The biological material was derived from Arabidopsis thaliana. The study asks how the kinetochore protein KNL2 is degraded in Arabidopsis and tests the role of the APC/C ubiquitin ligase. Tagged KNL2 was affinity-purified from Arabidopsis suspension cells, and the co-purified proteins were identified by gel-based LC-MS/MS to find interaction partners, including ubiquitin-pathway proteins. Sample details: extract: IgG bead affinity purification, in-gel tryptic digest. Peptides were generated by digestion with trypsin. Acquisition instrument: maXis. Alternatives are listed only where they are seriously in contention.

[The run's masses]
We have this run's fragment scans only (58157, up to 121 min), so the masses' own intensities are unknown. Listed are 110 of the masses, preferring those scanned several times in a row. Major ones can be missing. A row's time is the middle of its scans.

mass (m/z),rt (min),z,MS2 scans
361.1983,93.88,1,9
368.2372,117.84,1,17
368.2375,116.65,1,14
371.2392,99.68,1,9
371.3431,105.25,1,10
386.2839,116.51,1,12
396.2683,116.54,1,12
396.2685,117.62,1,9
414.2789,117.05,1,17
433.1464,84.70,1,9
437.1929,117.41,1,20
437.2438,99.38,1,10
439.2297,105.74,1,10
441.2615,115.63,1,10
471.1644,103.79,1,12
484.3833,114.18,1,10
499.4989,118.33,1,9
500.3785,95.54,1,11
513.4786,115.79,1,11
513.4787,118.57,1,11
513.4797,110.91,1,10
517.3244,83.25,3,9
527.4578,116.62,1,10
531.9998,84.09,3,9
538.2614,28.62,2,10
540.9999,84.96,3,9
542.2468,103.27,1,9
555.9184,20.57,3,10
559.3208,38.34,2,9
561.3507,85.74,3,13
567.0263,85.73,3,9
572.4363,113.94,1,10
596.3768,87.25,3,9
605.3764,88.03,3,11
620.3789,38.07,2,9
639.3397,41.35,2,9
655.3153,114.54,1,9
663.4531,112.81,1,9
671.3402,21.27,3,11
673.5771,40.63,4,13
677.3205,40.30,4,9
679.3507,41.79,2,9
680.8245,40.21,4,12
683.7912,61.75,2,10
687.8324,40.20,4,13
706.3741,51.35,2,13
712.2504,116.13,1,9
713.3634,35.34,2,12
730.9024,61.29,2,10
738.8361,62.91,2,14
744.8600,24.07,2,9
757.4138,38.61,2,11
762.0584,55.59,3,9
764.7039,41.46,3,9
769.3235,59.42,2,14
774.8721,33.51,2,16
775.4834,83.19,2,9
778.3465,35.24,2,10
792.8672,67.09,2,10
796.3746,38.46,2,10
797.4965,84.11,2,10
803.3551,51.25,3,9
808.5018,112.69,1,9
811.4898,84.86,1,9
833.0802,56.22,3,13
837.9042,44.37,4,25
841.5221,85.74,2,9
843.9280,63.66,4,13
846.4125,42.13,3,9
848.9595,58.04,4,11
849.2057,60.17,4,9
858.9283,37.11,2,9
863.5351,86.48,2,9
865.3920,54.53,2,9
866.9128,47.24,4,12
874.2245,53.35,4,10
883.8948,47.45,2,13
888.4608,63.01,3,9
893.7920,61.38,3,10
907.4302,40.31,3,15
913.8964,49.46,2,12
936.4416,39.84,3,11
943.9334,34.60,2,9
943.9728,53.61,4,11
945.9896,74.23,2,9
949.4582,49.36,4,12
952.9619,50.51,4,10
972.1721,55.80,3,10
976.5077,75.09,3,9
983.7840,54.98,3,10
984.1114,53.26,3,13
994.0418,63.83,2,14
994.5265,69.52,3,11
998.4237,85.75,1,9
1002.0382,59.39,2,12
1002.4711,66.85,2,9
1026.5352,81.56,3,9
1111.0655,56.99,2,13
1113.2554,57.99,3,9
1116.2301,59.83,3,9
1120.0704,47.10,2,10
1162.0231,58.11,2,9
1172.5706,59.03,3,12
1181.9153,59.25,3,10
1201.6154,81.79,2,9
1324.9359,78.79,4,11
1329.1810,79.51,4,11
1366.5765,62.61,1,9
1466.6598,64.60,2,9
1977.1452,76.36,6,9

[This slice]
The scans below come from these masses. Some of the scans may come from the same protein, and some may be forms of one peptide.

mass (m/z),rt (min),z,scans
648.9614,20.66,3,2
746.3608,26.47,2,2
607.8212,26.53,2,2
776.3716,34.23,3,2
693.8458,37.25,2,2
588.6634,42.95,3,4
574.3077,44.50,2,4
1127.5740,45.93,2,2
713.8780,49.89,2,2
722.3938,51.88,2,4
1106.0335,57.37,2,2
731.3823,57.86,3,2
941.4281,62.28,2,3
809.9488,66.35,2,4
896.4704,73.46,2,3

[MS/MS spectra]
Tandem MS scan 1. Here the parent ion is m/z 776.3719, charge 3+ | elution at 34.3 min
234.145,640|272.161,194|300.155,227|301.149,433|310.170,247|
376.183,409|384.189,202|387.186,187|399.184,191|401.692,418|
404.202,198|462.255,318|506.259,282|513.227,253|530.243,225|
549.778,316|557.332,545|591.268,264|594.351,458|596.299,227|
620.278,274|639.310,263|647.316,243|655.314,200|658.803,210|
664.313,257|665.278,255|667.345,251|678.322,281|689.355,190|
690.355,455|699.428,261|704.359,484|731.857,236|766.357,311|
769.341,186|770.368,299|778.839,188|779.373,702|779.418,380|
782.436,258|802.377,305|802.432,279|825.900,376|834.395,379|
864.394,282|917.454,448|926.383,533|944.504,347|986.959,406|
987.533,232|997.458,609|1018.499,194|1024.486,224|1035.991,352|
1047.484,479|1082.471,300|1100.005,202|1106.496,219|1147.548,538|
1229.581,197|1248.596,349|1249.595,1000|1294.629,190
Peak identities: y2 234.145, b19 2+ 1047.484, y17 2+ 986.959, y4 462.255, y10 2+ 549.778, parent-H2O 3+ 770.368, b8 864.394, y9 2+ 506.259, b7 678.322, y6 664.313, b12 2+ 658.803, b11 1229.581
Likeliest peptide: GPTVDAHWIHDSPIHSDVESK [90%]
Protein: ABC1 family protein (AN1_LOCUS23228, A0A654G3T7)
Apparently also in the isolation window: SNVTETDIAEINDK (2+, m/z 774.87): b3 301.149, y3 376.183, y7 802.432, y8 917.454, y9 1018.499, y10 1147.548, y11 1248.596

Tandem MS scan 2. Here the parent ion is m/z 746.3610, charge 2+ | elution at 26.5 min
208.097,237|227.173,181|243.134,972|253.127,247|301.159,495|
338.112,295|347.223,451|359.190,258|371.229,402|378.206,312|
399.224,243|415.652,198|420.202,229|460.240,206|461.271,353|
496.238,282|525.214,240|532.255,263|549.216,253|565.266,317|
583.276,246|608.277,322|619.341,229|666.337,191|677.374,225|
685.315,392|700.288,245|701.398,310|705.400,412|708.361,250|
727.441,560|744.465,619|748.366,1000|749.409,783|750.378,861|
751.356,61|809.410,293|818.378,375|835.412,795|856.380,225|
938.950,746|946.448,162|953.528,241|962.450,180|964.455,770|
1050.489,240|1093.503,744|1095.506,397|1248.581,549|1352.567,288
Peak identities: b2 243.134, y8 835.412, y9 964.455, y10 1093.503, a4 371.229, y4 461.271, b4 399.224, y6 619.341, y9-H2O 946.448
Likeliest peptide: LEGVEEDTSANVTK [99%]
Protein: hypothetical protein (AT9943_LOCUS14584, A0A7G2F0P1)

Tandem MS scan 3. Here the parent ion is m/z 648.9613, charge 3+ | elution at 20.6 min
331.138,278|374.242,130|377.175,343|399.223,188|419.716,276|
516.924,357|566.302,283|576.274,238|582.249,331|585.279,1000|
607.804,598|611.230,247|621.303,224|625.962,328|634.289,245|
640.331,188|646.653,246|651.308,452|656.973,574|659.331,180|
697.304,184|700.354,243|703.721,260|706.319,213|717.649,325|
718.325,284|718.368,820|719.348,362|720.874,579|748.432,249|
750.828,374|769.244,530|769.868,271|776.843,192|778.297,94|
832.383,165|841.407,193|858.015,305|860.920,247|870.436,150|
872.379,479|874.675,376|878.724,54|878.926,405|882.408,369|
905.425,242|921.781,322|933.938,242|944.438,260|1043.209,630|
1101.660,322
Peak identities: none made
Likeliest peptide: no confident match

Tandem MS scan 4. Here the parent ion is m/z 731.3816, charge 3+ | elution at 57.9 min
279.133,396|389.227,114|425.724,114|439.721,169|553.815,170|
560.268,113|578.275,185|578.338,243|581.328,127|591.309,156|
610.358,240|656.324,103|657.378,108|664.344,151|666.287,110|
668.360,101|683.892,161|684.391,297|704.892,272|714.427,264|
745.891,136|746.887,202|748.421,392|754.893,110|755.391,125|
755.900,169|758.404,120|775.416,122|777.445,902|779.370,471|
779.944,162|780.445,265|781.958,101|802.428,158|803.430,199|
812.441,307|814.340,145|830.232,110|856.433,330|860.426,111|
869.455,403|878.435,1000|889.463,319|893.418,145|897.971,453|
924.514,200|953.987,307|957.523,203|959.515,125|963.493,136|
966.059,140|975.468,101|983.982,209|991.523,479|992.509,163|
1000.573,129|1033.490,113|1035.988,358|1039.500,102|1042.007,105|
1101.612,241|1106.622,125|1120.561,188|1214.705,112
Peak identities: y7 777.445, b7 856.433, y17 2+ 957.523, y8 924.514, b10 2+ 578.275, y10-H2O 2+ 553.815, y5 581.328, y10-H2O 1106.622, y7 2+ 389.227
Likeliest peptide: YDPRPVQPDSLFPVFSVTK [90%]
Protein: ABC1 family protein (AN1_LOCUS23228, A0A654G3T7)

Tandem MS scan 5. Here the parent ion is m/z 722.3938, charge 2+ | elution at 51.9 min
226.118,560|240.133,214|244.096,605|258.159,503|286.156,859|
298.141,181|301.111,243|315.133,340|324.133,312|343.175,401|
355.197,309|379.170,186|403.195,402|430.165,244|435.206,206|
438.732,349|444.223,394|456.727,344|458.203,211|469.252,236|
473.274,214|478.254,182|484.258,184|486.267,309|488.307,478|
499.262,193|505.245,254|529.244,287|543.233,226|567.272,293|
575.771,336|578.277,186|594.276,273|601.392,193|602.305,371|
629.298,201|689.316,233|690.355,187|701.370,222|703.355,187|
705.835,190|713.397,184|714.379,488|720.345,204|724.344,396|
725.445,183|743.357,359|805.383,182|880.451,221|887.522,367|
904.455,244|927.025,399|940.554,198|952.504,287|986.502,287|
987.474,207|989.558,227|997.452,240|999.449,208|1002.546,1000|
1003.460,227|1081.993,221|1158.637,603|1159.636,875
Peak identities: y9 1002.546, b2 286.156, y11 1158.637, a2 258.159, y4 488.307, b3 343.175, y8 887.522, WGVD internal 458.203, y5 601.392, parent-H2O 2+ 713.397
Likeliest peptide: VWGVDGTQLEVIK [99%]
Protein: hypothetical protein (AT9943_LOCUS14584, A0A7G2F0P1)

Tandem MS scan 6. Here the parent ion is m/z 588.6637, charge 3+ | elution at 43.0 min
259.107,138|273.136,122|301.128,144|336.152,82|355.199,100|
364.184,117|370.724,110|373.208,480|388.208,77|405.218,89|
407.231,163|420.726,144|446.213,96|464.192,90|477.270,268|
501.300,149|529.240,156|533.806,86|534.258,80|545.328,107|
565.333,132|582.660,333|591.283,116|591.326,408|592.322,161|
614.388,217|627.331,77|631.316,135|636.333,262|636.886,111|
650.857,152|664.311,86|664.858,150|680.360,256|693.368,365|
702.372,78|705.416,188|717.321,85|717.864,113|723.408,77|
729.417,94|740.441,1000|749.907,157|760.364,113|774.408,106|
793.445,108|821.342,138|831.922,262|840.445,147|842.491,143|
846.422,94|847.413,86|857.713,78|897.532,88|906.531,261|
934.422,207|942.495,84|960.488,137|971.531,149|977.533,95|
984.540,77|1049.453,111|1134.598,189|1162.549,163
Peak identities: b10-H2O 2+ 591.326, b12-H2O 2+ 693.368, parent-H2O 3+ 582.660, b8-H2O 2+ 477.270, y8 906.531, y6 680.360, y12 2+ 705.416, b13-H2O 2+ 749.907, b11-H2O 2+ 664.858, b8 971.531, y9-H2O 2+ 501.300, b7-H2O 840.445, b7-H2O 2+ 420.726, y5 565.333, b6-H2O 2+ 364.184, y11 2+ 636.886, y7 793.445, PQHRPI internal 729.417, b9-H2O 2+ 533.806, b12 2+ 702.372
Likeliest peptide: EPQHRPILLDFGLTK [99%]
Protein: ABC1 family protein (AN1_LOCUS23228, A0A654G3T7)

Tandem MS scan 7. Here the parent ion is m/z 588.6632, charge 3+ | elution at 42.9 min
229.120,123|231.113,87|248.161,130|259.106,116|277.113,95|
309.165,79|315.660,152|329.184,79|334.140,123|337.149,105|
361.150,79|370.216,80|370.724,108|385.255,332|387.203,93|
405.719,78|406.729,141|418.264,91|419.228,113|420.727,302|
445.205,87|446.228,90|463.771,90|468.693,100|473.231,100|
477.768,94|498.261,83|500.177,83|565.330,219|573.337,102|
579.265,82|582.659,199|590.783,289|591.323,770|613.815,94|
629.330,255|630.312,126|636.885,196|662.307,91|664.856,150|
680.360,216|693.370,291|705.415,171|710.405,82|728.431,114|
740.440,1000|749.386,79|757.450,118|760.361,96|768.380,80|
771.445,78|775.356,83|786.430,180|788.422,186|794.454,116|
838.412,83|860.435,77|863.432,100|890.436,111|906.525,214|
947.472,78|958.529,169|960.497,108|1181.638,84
Same precursor as scan 6 and at about the same time. Recurring here: scan 6's y5, y6, y8, y11 2+ and y12 2+.
Peak identities: b10-H2O 2+ 591.323, b7-H2O 2+ 420.727, b12-H2O 2+ 693.370, y5 565.330, y6 680.360, y8 906.525, parent-H2O 3+ 582.659, y11 2+ 636.885, y12 2+ 705.415, b5-H2O 2+ 315.660, b11-H2O 2+ 664.856, y2 248.161, b5-H2O 630.312, FGLT internal 419.228, b3-H2O 337.149, y4 418.264, b10-H2O 1181.638
Likeliest peptide: EPQHRPILLDFGLTK [99%]
Protein: ABC1 family protein (AN1_LOCUS23228, A0A654G3T7)

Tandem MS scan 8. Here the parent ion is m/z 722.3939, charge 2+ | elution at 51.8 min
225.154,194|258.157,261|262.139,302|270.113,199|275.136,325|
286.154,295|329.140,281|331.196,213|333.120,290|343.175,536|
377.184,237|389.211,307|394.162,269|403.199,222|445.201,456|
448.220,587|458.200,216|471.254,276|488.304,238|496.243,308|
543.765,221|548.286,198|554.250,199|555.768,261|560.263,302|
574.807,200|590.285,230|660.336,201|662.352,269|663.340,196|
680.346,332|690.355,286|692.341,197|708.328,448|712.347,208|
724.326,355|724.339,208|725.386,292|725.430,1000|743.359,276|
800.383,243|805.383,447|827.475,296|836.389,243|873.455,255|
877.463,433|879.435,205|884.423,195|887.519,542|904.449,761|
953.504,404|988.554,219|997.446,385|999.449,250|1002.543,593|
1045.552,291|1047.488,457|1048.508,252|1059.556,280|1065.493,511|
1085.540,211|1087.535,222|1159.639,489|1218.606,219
The same precursor as scan 5 and at about the same time. The peaks in common include that scan's b2, b3, y4, y8 and y9.
Peak identities: y9 1002.543, y8 887.519, b3 343.175, b2 286.154, a2 258.157, y4 488.304
Likeliest peptide: VWGVDGTQLEVIK [90%]
Protein: hypothetical protein (AT9943_LOCUS14584, A0A7G2F0P1)

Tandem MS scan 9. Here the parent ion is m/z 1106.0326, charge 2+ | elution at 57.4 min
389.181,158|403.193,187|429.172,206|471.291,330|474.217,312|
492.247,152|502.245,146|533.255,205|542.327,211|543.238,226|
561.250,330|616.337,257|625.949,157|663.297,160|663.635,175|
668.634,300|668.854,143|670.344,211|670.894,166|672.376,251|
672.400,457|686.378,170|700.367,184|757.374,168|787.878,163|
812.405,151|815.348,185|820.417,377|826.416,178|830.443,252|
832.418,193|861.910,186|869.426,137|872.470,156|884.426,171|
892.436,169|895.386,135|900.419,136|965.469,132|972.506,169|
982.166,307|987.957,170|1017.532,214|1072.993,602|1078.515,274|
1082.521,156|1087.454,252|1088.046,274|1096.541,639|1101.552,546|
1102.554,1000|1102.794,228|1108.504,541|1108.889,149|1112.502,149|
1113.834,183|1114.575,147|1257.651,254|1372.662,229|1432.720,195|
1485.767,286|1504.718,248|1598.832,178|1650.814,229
Peak identities: b6 561.250, b5 474.217, y9 1078.515, y14 1650.814, b6-H2O 543.238, a6 533.255, b13 1432.720, y8 892.436, b8 757.374, y4 492.247, y15 2+ 869.426
Likeliest peptide: ASSEVSPVTFQWLATDM(ox)PTK [90%]
Protein: hypothetical protein (AT9943_LOCUS14584, A0A7G2F0P1)

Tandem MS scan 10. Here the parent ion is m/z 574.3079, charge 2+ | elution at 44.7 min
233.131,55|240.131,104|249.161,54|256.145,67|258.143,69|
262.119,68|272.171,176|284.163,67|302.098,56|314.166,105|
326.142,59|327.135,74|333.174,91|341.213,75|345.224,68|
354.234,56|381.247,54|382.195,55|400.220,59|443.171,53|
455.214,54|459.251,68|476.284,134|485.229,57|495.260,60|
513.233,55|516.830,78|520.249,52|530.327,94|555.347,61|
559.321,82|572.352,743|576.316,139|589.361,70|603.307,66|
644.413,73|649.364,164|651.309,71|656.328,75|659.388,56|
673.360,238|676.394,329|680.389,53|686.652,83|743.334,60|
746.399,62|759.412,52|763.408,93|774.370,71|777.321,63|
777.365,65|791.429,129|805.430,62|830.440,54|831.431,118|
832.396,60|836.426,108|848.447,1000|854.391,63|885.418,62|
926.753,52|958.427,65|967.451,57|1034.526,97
Peak identities: y8 848.447, y5-NH3 572.352, y6 676.394, a2 272.171, y4 476.284, y7 791.429, y8-NH3 831.431, y9 1034.526, y5 589.361, y4-NH3 459.251, y8-H2O 830.440
Likeliest peptide: LWGDSISTLR [99%]
Protein: hypothetical protein (AT9943_LOCUS14584, A0A7G2F0P1)

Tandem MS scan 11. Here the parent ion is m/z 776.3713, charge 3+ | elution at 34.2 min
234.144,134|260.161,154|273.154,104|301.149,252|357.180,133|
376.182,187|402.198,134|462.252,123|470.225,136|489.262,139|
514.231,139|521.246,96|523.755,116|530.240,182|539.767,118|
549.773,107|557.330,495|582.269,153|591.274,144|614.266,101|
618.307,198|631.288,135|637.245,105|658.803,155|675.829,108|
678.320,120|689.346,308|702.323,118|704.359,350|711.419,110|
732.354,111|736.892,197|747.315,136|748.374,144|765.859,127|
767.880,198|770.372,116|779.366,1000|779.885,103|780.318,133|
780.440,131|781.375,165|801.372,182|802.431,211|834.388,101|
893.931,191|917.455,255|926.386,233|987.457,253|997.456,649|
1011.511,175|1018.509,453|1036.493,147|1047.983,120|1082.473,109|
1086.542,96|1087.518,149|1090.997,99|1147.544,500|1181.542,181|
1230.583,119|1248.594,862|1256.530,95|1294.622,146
The same precursor as scan 1 and at about the same time. Shared peaks include that scan's b7, b12 2+, y2, y4 and y10 2+.
Peak identities: y15 2+ 893.931, y7 801.372, y9 1011.511, b12 2+ 658.803, y18 2+ 1036.493, b5 470.225, y2 234.144, y4 462.252, b7 678.320, parent-H2O 3+ 770.372, y13 2+ 732.354, y12 2+ 675.829, y10 2+ 549.773, b20 2+ 1090.997
Likeliest peptide: GPTVDAHWIHDSPIHSDVESK [90%]
Protein: ABC1 family protein (AN1_LOCUS23228, A0A654G3T7)
Apparently also in the isolation window: SNVTETDIAEINDK (2+, m/z 774.87): b3 301.149, y3 376.182, b4 402.198, y4 489.262, y5 618.307, y6 689.346, b7 747.315, y7 802.431, y8 917.455, y9 1018.509, y10 1147.544, y11 1248.594

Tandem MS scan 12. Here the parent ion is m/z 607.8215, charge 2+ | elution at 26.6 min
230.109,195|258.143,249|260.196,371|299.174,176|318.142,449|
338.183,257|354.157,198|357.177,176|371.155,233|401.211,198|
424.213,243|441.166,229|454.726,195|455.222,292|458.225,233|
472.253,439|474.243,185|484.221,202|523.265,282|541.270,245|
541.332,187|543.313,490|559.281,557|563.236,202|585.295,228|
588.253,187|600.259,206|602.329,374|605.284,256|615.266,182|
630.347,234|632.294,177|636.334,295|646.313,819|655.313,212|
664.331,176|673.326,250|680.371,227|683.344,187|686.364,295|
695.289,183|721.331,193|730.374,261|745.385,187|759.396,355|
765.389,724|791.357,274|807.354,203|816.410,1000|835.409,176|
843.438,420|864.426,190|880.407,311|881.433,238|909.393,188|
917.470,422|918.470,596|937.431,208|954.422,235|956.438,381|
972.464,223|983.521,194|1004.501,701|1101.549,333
Peak identities: y8 816.410, y6 646.313, y10 1004.501, y5 559.281, y4 472.253, y9 917.470, y7 759.396, y11 1101.549, y4-NH3 455.222, GLS internal 258.143, y5-H2O 541.270
Likeliest peptide: IPSTGLSSPEAR [99%]
Protein: Transducin family protein / WD-40 repeat family protein (At3g33530, F4JCM7)

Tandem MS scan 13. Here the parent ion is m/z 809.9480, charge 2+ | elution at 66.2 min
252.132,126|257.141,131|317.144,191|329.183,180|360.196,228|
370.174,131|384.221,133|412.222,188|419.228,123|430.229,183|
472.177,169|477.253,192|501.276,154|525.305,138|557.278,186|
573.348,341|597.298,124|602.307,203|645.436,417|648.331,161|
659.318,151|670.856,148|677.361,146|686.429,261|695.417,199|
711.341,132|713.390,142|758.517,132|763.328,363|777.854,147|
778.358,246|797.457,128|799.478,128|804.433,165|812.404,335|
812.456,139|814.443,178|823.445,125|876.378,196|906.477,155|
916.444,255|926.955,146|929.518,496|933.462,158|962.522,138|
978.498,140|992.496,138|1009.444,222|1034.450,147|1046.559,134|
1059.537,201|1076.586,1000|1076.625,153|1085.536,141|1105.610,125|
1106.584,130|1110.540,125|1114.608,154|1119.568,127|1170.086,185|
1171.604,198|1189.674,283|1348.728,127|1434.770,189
Peak identities: y8 1076.586, y7 929.518, y4 573.348, y9 1189.674, y5 686.429, b9-NH3 916.444, ASGT internal 317.144, y12 1434.770, b5-H2O 412.222, b5 430.229, b4 329.183, b8 804.433, b9 933.462, b6-H2O 525.305, b10 1046.559, y6-H2O 797.457, GTIF internal 419.228
Likeliest peptide: IASGTIFNEIIVWR [99%]
Protein: hypothetical protein (AT9943_LOCUS14584, A0A7G2F0P1)

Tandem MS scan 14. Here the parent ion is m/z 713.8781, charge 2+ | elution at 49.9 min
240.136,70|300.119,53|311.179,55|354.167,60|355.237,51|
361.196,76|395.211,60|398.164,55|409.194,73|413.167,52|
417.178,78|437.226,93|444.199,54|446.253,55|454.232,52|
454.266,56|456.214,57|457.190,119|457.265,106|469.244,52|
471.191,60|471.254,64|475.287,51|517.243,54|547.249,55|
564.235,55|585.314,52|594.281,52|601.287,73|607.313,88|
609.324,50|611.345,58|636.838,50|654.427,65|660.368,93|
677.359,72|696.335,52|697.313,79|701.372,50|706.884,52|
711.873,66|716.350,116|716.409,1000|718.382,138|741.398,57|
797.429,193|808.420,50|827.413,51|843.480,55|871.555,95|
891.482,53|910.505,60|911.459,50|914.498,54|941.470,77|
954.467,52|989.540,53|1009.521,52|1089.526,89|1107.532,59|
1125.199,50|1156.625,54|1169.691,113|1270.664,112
Peak identities: y6 797.429, y11 1270.664, y4-NH3 457.265, y5 660.368, b3-H2O 240.136, y7 910.505, b6 517.243, y10 2+ 585.314
Likeliest peptide: GVTAGMIHWLVDK [90%]
Protein: ABC1 family protein (AN1_LOCUS23228, A0A654G3T7)

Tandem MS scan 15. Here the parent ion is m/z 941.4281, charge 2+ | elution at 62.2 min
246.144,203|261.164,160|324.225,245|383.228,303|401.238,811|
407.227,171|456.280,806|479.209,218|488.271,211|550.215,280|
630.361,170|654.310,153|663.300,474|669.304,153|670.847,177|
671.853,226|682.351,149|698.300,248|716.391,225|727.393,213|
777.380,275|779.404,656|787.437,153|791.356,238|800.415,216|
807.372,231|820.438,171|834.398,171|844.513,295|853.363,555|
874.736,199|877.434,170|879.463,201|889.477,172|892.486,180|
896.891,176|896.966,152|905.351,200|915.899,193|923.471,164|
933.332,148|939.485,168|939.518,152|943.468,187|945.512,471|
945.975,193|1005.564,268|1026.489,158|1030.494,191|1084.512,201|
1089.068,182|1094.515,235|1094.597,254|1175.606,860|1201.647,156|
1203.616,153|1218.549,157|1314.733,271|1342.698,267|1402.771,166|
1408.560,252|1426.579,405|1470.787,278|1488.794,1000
Peak identities: y4 456.280, b6 663.300, b14 1426.579, b5 550.215, b14-H2O 1408.560, b8 791.356, y2 246.144
Likeliest peptide: DFATDIGADSQM(ox)GTPLIN [90%]
Protein: ABC1 family protein (AN1_LOCUS23228, A0A654G3T7)
Apparently also in the isolation window: TLGNSQYILLPFQPYK (2+, m/z 941.51): y3 407.227, y5 682.351, y6 779.404, y7 892.486

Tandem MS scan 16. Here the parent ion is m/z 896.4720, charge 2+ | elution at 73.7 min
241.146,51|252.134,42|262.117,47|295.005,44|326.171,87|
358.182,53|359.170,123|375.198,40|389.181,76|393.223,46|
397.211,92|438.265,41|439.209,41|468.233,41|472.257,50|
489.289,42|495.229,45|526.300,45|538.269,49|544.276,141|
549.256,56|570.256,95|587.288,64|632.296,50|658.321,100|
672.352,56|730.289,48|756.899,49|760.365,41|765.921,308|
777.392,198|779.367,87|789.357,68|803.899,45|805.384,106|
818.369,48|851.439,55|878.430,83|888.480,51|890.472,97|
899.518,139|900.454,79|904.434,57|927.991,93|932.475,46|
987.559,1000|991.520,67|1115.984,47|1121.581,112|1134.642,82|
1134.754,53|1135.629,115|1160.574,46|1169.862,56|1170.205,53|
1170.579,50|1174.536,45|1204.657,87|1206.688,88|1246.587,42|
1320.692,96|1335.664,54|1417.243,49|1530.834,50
Peak identities: y9 987.559, y14 2+ 765.921, a7 777.392, PIDAF internal 544.276, b3 359.170, b7 805.384, b6 658.321, y12 1320.692, b5-NH3 570.256, PIDA internal 397.211, PID internal 326.171, y10 1134.642, b5 587.288, b4 472.257, y14 1530.834, y14-H2O 2+ 756.899, b2 262.117, y3 393.223, y4-NH3 489.289
Likeliest peptide: FNPIDAFPGDIVIFAR [90%]
Protein: ABC1 family protein (AN1_LOCUS23228, A0A654G3T7)

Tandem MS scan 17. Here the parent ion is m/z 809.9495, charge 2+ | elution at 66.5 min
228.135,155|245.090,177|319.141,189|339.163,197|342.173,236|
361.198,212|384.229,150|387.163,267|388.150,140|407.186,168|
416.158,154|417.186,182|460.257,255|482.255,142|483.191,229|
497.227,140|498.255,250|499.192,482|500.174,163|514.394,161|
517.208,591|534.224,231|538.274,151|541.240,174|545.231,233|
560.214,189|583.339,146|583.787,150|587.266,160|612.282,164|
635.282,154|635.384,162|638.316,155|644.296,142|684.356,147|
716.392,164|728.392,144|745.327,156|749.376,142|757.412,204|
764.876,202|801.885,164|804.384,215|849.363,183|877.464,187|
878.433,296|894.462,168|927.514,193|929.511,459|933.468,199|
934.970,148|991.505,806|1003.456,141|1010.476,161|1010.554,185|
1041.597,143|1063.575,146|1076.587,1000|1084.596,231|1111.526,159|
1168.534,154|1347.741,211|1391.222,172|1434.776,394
Same precursor as scan 13 and at about the same time. Shared peaks include scan 13's b9, y7, y8 and y12.
Peak identities: y8 1076.587, y7 929.511, y12 1434.776, y2 361.198, y11 1347.741, b9 933.468
Likeliest peptide: IASGTIFNEIIVWR [90%]
Protein: hypothetical protein (AT9943_LOCUS14584, A0A7G2F0P1)

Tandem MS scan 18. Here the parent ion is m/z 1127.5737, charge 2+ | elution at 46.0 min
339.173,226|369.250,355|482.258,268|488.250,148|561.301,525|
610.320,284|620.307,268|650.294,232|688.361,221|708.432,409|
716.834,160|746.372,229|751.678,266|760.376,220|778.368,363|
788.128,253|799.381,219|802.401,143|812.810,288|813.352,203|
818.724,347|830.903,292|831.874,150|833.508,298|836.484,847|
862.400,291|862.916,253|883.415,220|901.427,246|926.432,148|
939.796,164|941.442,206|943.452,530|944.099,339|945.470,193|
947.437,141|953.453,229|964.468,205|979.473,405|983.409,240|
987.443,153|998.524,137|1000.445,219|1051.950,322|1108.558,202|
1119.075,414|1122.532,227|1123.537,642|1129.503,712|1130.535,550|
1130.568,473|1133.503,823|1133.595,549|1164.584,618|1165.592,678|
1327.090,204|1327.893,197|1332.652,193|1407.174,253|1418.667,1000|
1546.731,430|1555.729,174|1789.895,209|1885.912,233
Peak identities: y13 1418.667, b8 836.484, y17 2+ 943.452, y14 1546.731, parent-NH3 2+ 1119.075, b7 708.432, b4 369.250, y17 1885.912
Likeliest peptide: LIAAPEIQPTAESTSAQQGWR [60%]
Protein: Protein GIGANTEA (GI, Q9SQI2), if the peptide is right

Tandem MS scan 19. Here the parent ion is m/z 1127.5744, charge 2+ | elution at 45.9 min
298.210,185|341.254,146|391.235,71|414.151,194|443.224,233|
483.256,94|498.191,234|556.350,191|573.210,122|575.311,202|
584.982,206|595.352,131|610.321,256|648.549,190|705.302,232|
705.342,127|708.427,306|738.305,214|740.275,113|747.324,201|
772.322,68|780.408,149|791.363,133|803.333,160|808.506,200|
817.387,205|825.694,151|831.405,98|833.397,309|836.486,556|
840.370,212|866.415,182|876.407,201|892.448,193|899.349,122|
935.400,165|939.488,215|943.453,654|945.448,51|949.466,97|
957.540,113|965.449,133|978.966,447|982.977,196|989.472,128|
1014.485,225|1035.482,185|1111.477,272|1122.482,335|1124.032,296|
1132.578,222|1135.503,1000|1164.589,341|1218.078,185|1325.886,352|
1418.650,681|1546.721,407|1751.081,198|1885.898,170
Peak identities: y13 1418.650, y17 2+ 943.453, b8 836.486, y18 2+ 978.966, y14 1546.721, b7 708.427, y19 2+ 1014.485, b3 298.210, y17 1885.898, b6 595.352
Likeliest peptide: LIAAPEIQPTAESTSAQQGWR [90%]
Protein: Protein GIGANTEA (GI, Q9SQI2)

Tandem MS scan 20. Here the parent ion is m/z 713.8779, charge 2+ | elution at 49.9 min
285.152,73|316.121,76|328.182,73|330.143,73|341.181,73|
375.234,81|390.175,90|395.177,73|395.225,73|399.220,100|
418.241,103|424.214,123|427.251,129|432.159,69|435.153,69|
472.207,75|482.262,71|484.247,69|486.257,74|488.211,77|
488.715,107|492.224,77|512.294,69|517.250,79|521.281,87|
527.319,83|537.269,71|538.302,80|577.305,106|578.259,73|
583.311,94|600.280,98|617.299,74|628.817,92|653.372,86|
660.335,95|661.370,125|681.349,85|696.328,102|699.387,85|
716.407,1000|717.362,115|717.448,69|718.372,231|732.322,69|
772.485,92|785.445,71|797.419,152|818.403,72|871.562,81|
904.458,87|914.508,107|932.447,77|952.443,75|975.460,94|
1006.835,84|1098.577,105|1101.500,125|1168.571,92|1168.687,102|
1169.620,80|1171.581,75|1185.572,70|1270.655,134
The same precursor as scan 14 and at about the same time. The peaks in common include scan 14's b6, y6 and y11.
Peak identities: y6 797.419, y11 1270.655, y9 1098.577, y6 2+ 399.220, b11 2+ 583.311, y8 2+ 521.281, y10 1169.620, b6 517.250
Likeliest peptide: GVTAGMIHWLVDK [90%]
Protein: ABC1 family protein (AN1_LOCUS23228, A0A654G3T7)

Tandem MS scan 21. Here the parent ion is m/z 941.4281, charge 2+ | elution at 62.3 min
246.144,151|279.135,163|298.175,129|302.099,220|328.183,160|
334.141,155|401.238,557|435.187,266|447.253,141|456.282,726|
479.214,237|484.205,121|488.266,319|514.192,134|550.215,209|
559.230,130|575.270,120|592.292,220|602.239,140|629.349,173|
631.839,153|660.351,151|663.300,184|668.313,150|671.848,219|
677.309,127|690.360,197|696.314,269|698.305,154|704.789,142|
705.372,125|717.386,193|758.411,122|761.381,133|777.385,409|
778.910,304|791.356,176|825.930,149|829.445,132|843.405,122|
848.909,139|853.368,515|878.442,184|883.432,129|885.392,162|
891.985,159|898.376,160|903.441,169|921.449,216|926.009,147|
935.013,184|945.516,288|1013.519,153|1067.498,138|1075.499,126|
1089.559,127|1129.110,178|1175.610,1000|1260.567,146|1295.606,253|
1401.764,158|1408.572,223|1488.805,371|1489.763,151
The same precursor as scan 15 and at about the same time. The peaks in common include scan 15's b5, b6, b8, y2 and y4.
Peak identities: y4 456.282, b4 435.187, b14-H2O 1408.572, b5 550.215, b6 663.300, b8 791.356, b3 334.141, y2 246.144, y7 761.381
Likeliest peptide: DFATDIGADSQM(ox)GTPLIN [90%]
Protein: ABC1 family protein (AN1_LOCUS23228, A0A654G3T7)

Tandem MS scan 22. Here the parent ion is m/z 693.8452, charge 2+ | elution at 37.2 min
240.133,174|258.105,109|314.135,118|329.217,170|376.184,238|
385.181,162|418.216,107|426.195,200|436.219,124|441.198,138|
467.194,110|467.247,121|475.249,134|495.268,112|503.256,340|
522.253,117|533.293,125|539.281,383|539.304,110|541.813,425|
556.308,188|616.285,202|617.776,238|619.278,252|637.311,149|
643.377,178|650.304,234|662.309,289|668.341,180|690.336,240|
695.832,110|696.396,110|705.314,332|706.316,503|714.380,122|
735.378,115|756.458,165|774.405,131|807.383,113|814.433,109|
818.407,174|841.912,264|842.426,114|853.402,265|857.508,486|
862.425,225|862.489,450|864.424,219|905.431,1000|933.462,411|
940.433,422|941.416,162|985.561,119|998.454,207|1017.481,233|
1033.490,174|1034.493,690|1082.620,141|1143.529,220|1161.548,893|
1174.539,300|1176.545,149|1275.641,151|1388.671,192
Peak identities: y8 940.433, y10 1174.539, y7 853.402, y6 690.336, y3 376.184, y11 2+ 637.311, y4 475.249
Likeliest peptide: LVSFSYSQVNDK [90%]
Protein: Transducin family protein / WD-40 repeat family protein (At3g33530, F4JCM7)

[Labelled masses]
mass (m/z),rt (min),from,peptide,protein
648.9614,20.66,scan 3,not assigned,-
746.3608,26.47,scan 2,LEGVEEDTSANVTK,hypothetical protein (A0A7G2F0P1)
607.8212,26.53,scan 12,IPSTGLSSPEAR,Transducin family protein / WD-40 repeat family protein (F4JCM7)
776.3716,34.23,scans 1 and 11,GPTVDAHWIHDSPIHSDVESK,ABC1 family protein (A0A654G3T7)
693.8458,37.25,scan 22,LVSFSYSQVNDK,Transducin family protein / WD-40 repeat family protein (F4JCM7)
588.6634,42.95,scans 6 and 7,EPQHRPILLDFGLTK,ABC1 family protein (A0A654G3T7)
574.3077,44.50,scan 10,LWGDSISTLR,hypothetical protein (A0A7G2F0P1)
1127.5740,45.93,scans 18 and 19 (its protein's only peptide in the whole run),LIAAPEIQPTAESTSAQQGWR,GI (rests on one peptide)
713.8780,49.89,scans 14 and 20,GVTAGMIHWLVDK,ABC1 family protein (A0A654G3T7)
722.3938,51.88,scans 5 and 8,VWGVDGTQLEVIK,hypothetical protein (A0A7G2F0P1)
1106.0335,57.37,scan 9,ASSEVSPVTFQWLATDM(ox)PTK,hypothetical protein (A0A7G2F0P1)
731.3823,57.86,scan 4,YDPRPVQPDSLFPVFSVTK,ABC1 family protein (A0A654G3T7)
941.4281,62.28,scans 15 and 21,DFATDIGADSQM(ox)GTPLIN,ABC1 family protein (A0A654G3T7)
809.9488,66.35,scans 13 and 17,IASGTIFNEIIVWR,hypothetical protein (A0A7G2F0P1)
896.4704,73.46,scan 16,FNPIDAFPGDIVIFAR,ABC1 family protein (A0A654G3T7)

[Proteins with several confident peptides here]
- Scans 1, 4, 6, 7, 11, 14, 15, 16, 20 and 21: 6 peptides of ABC1 family protein (AN1_LOCUS23228, A0A654G3T7). These scans cover residues 300-314, 407-422, 459-479, 518-549 and 945-962 of its 962 residues.
- Scans 2, 5, 8, 9, 10, 13 and 17: 5 peptides of hypothetical protein (AT9943_LOCUS14584, A0A7G2F0P1). These scans cover residues 826-849, 942-954, 1533-1552 and 1565-1578 of its 1947 residues.
- Scans 12 and 22: 2 peptides of Transducin family protein / WD-40 repeat family protein (At3g33530, F4JCM7). These scans cover residues 574-585 and 1095-1106 of its 1376 residues.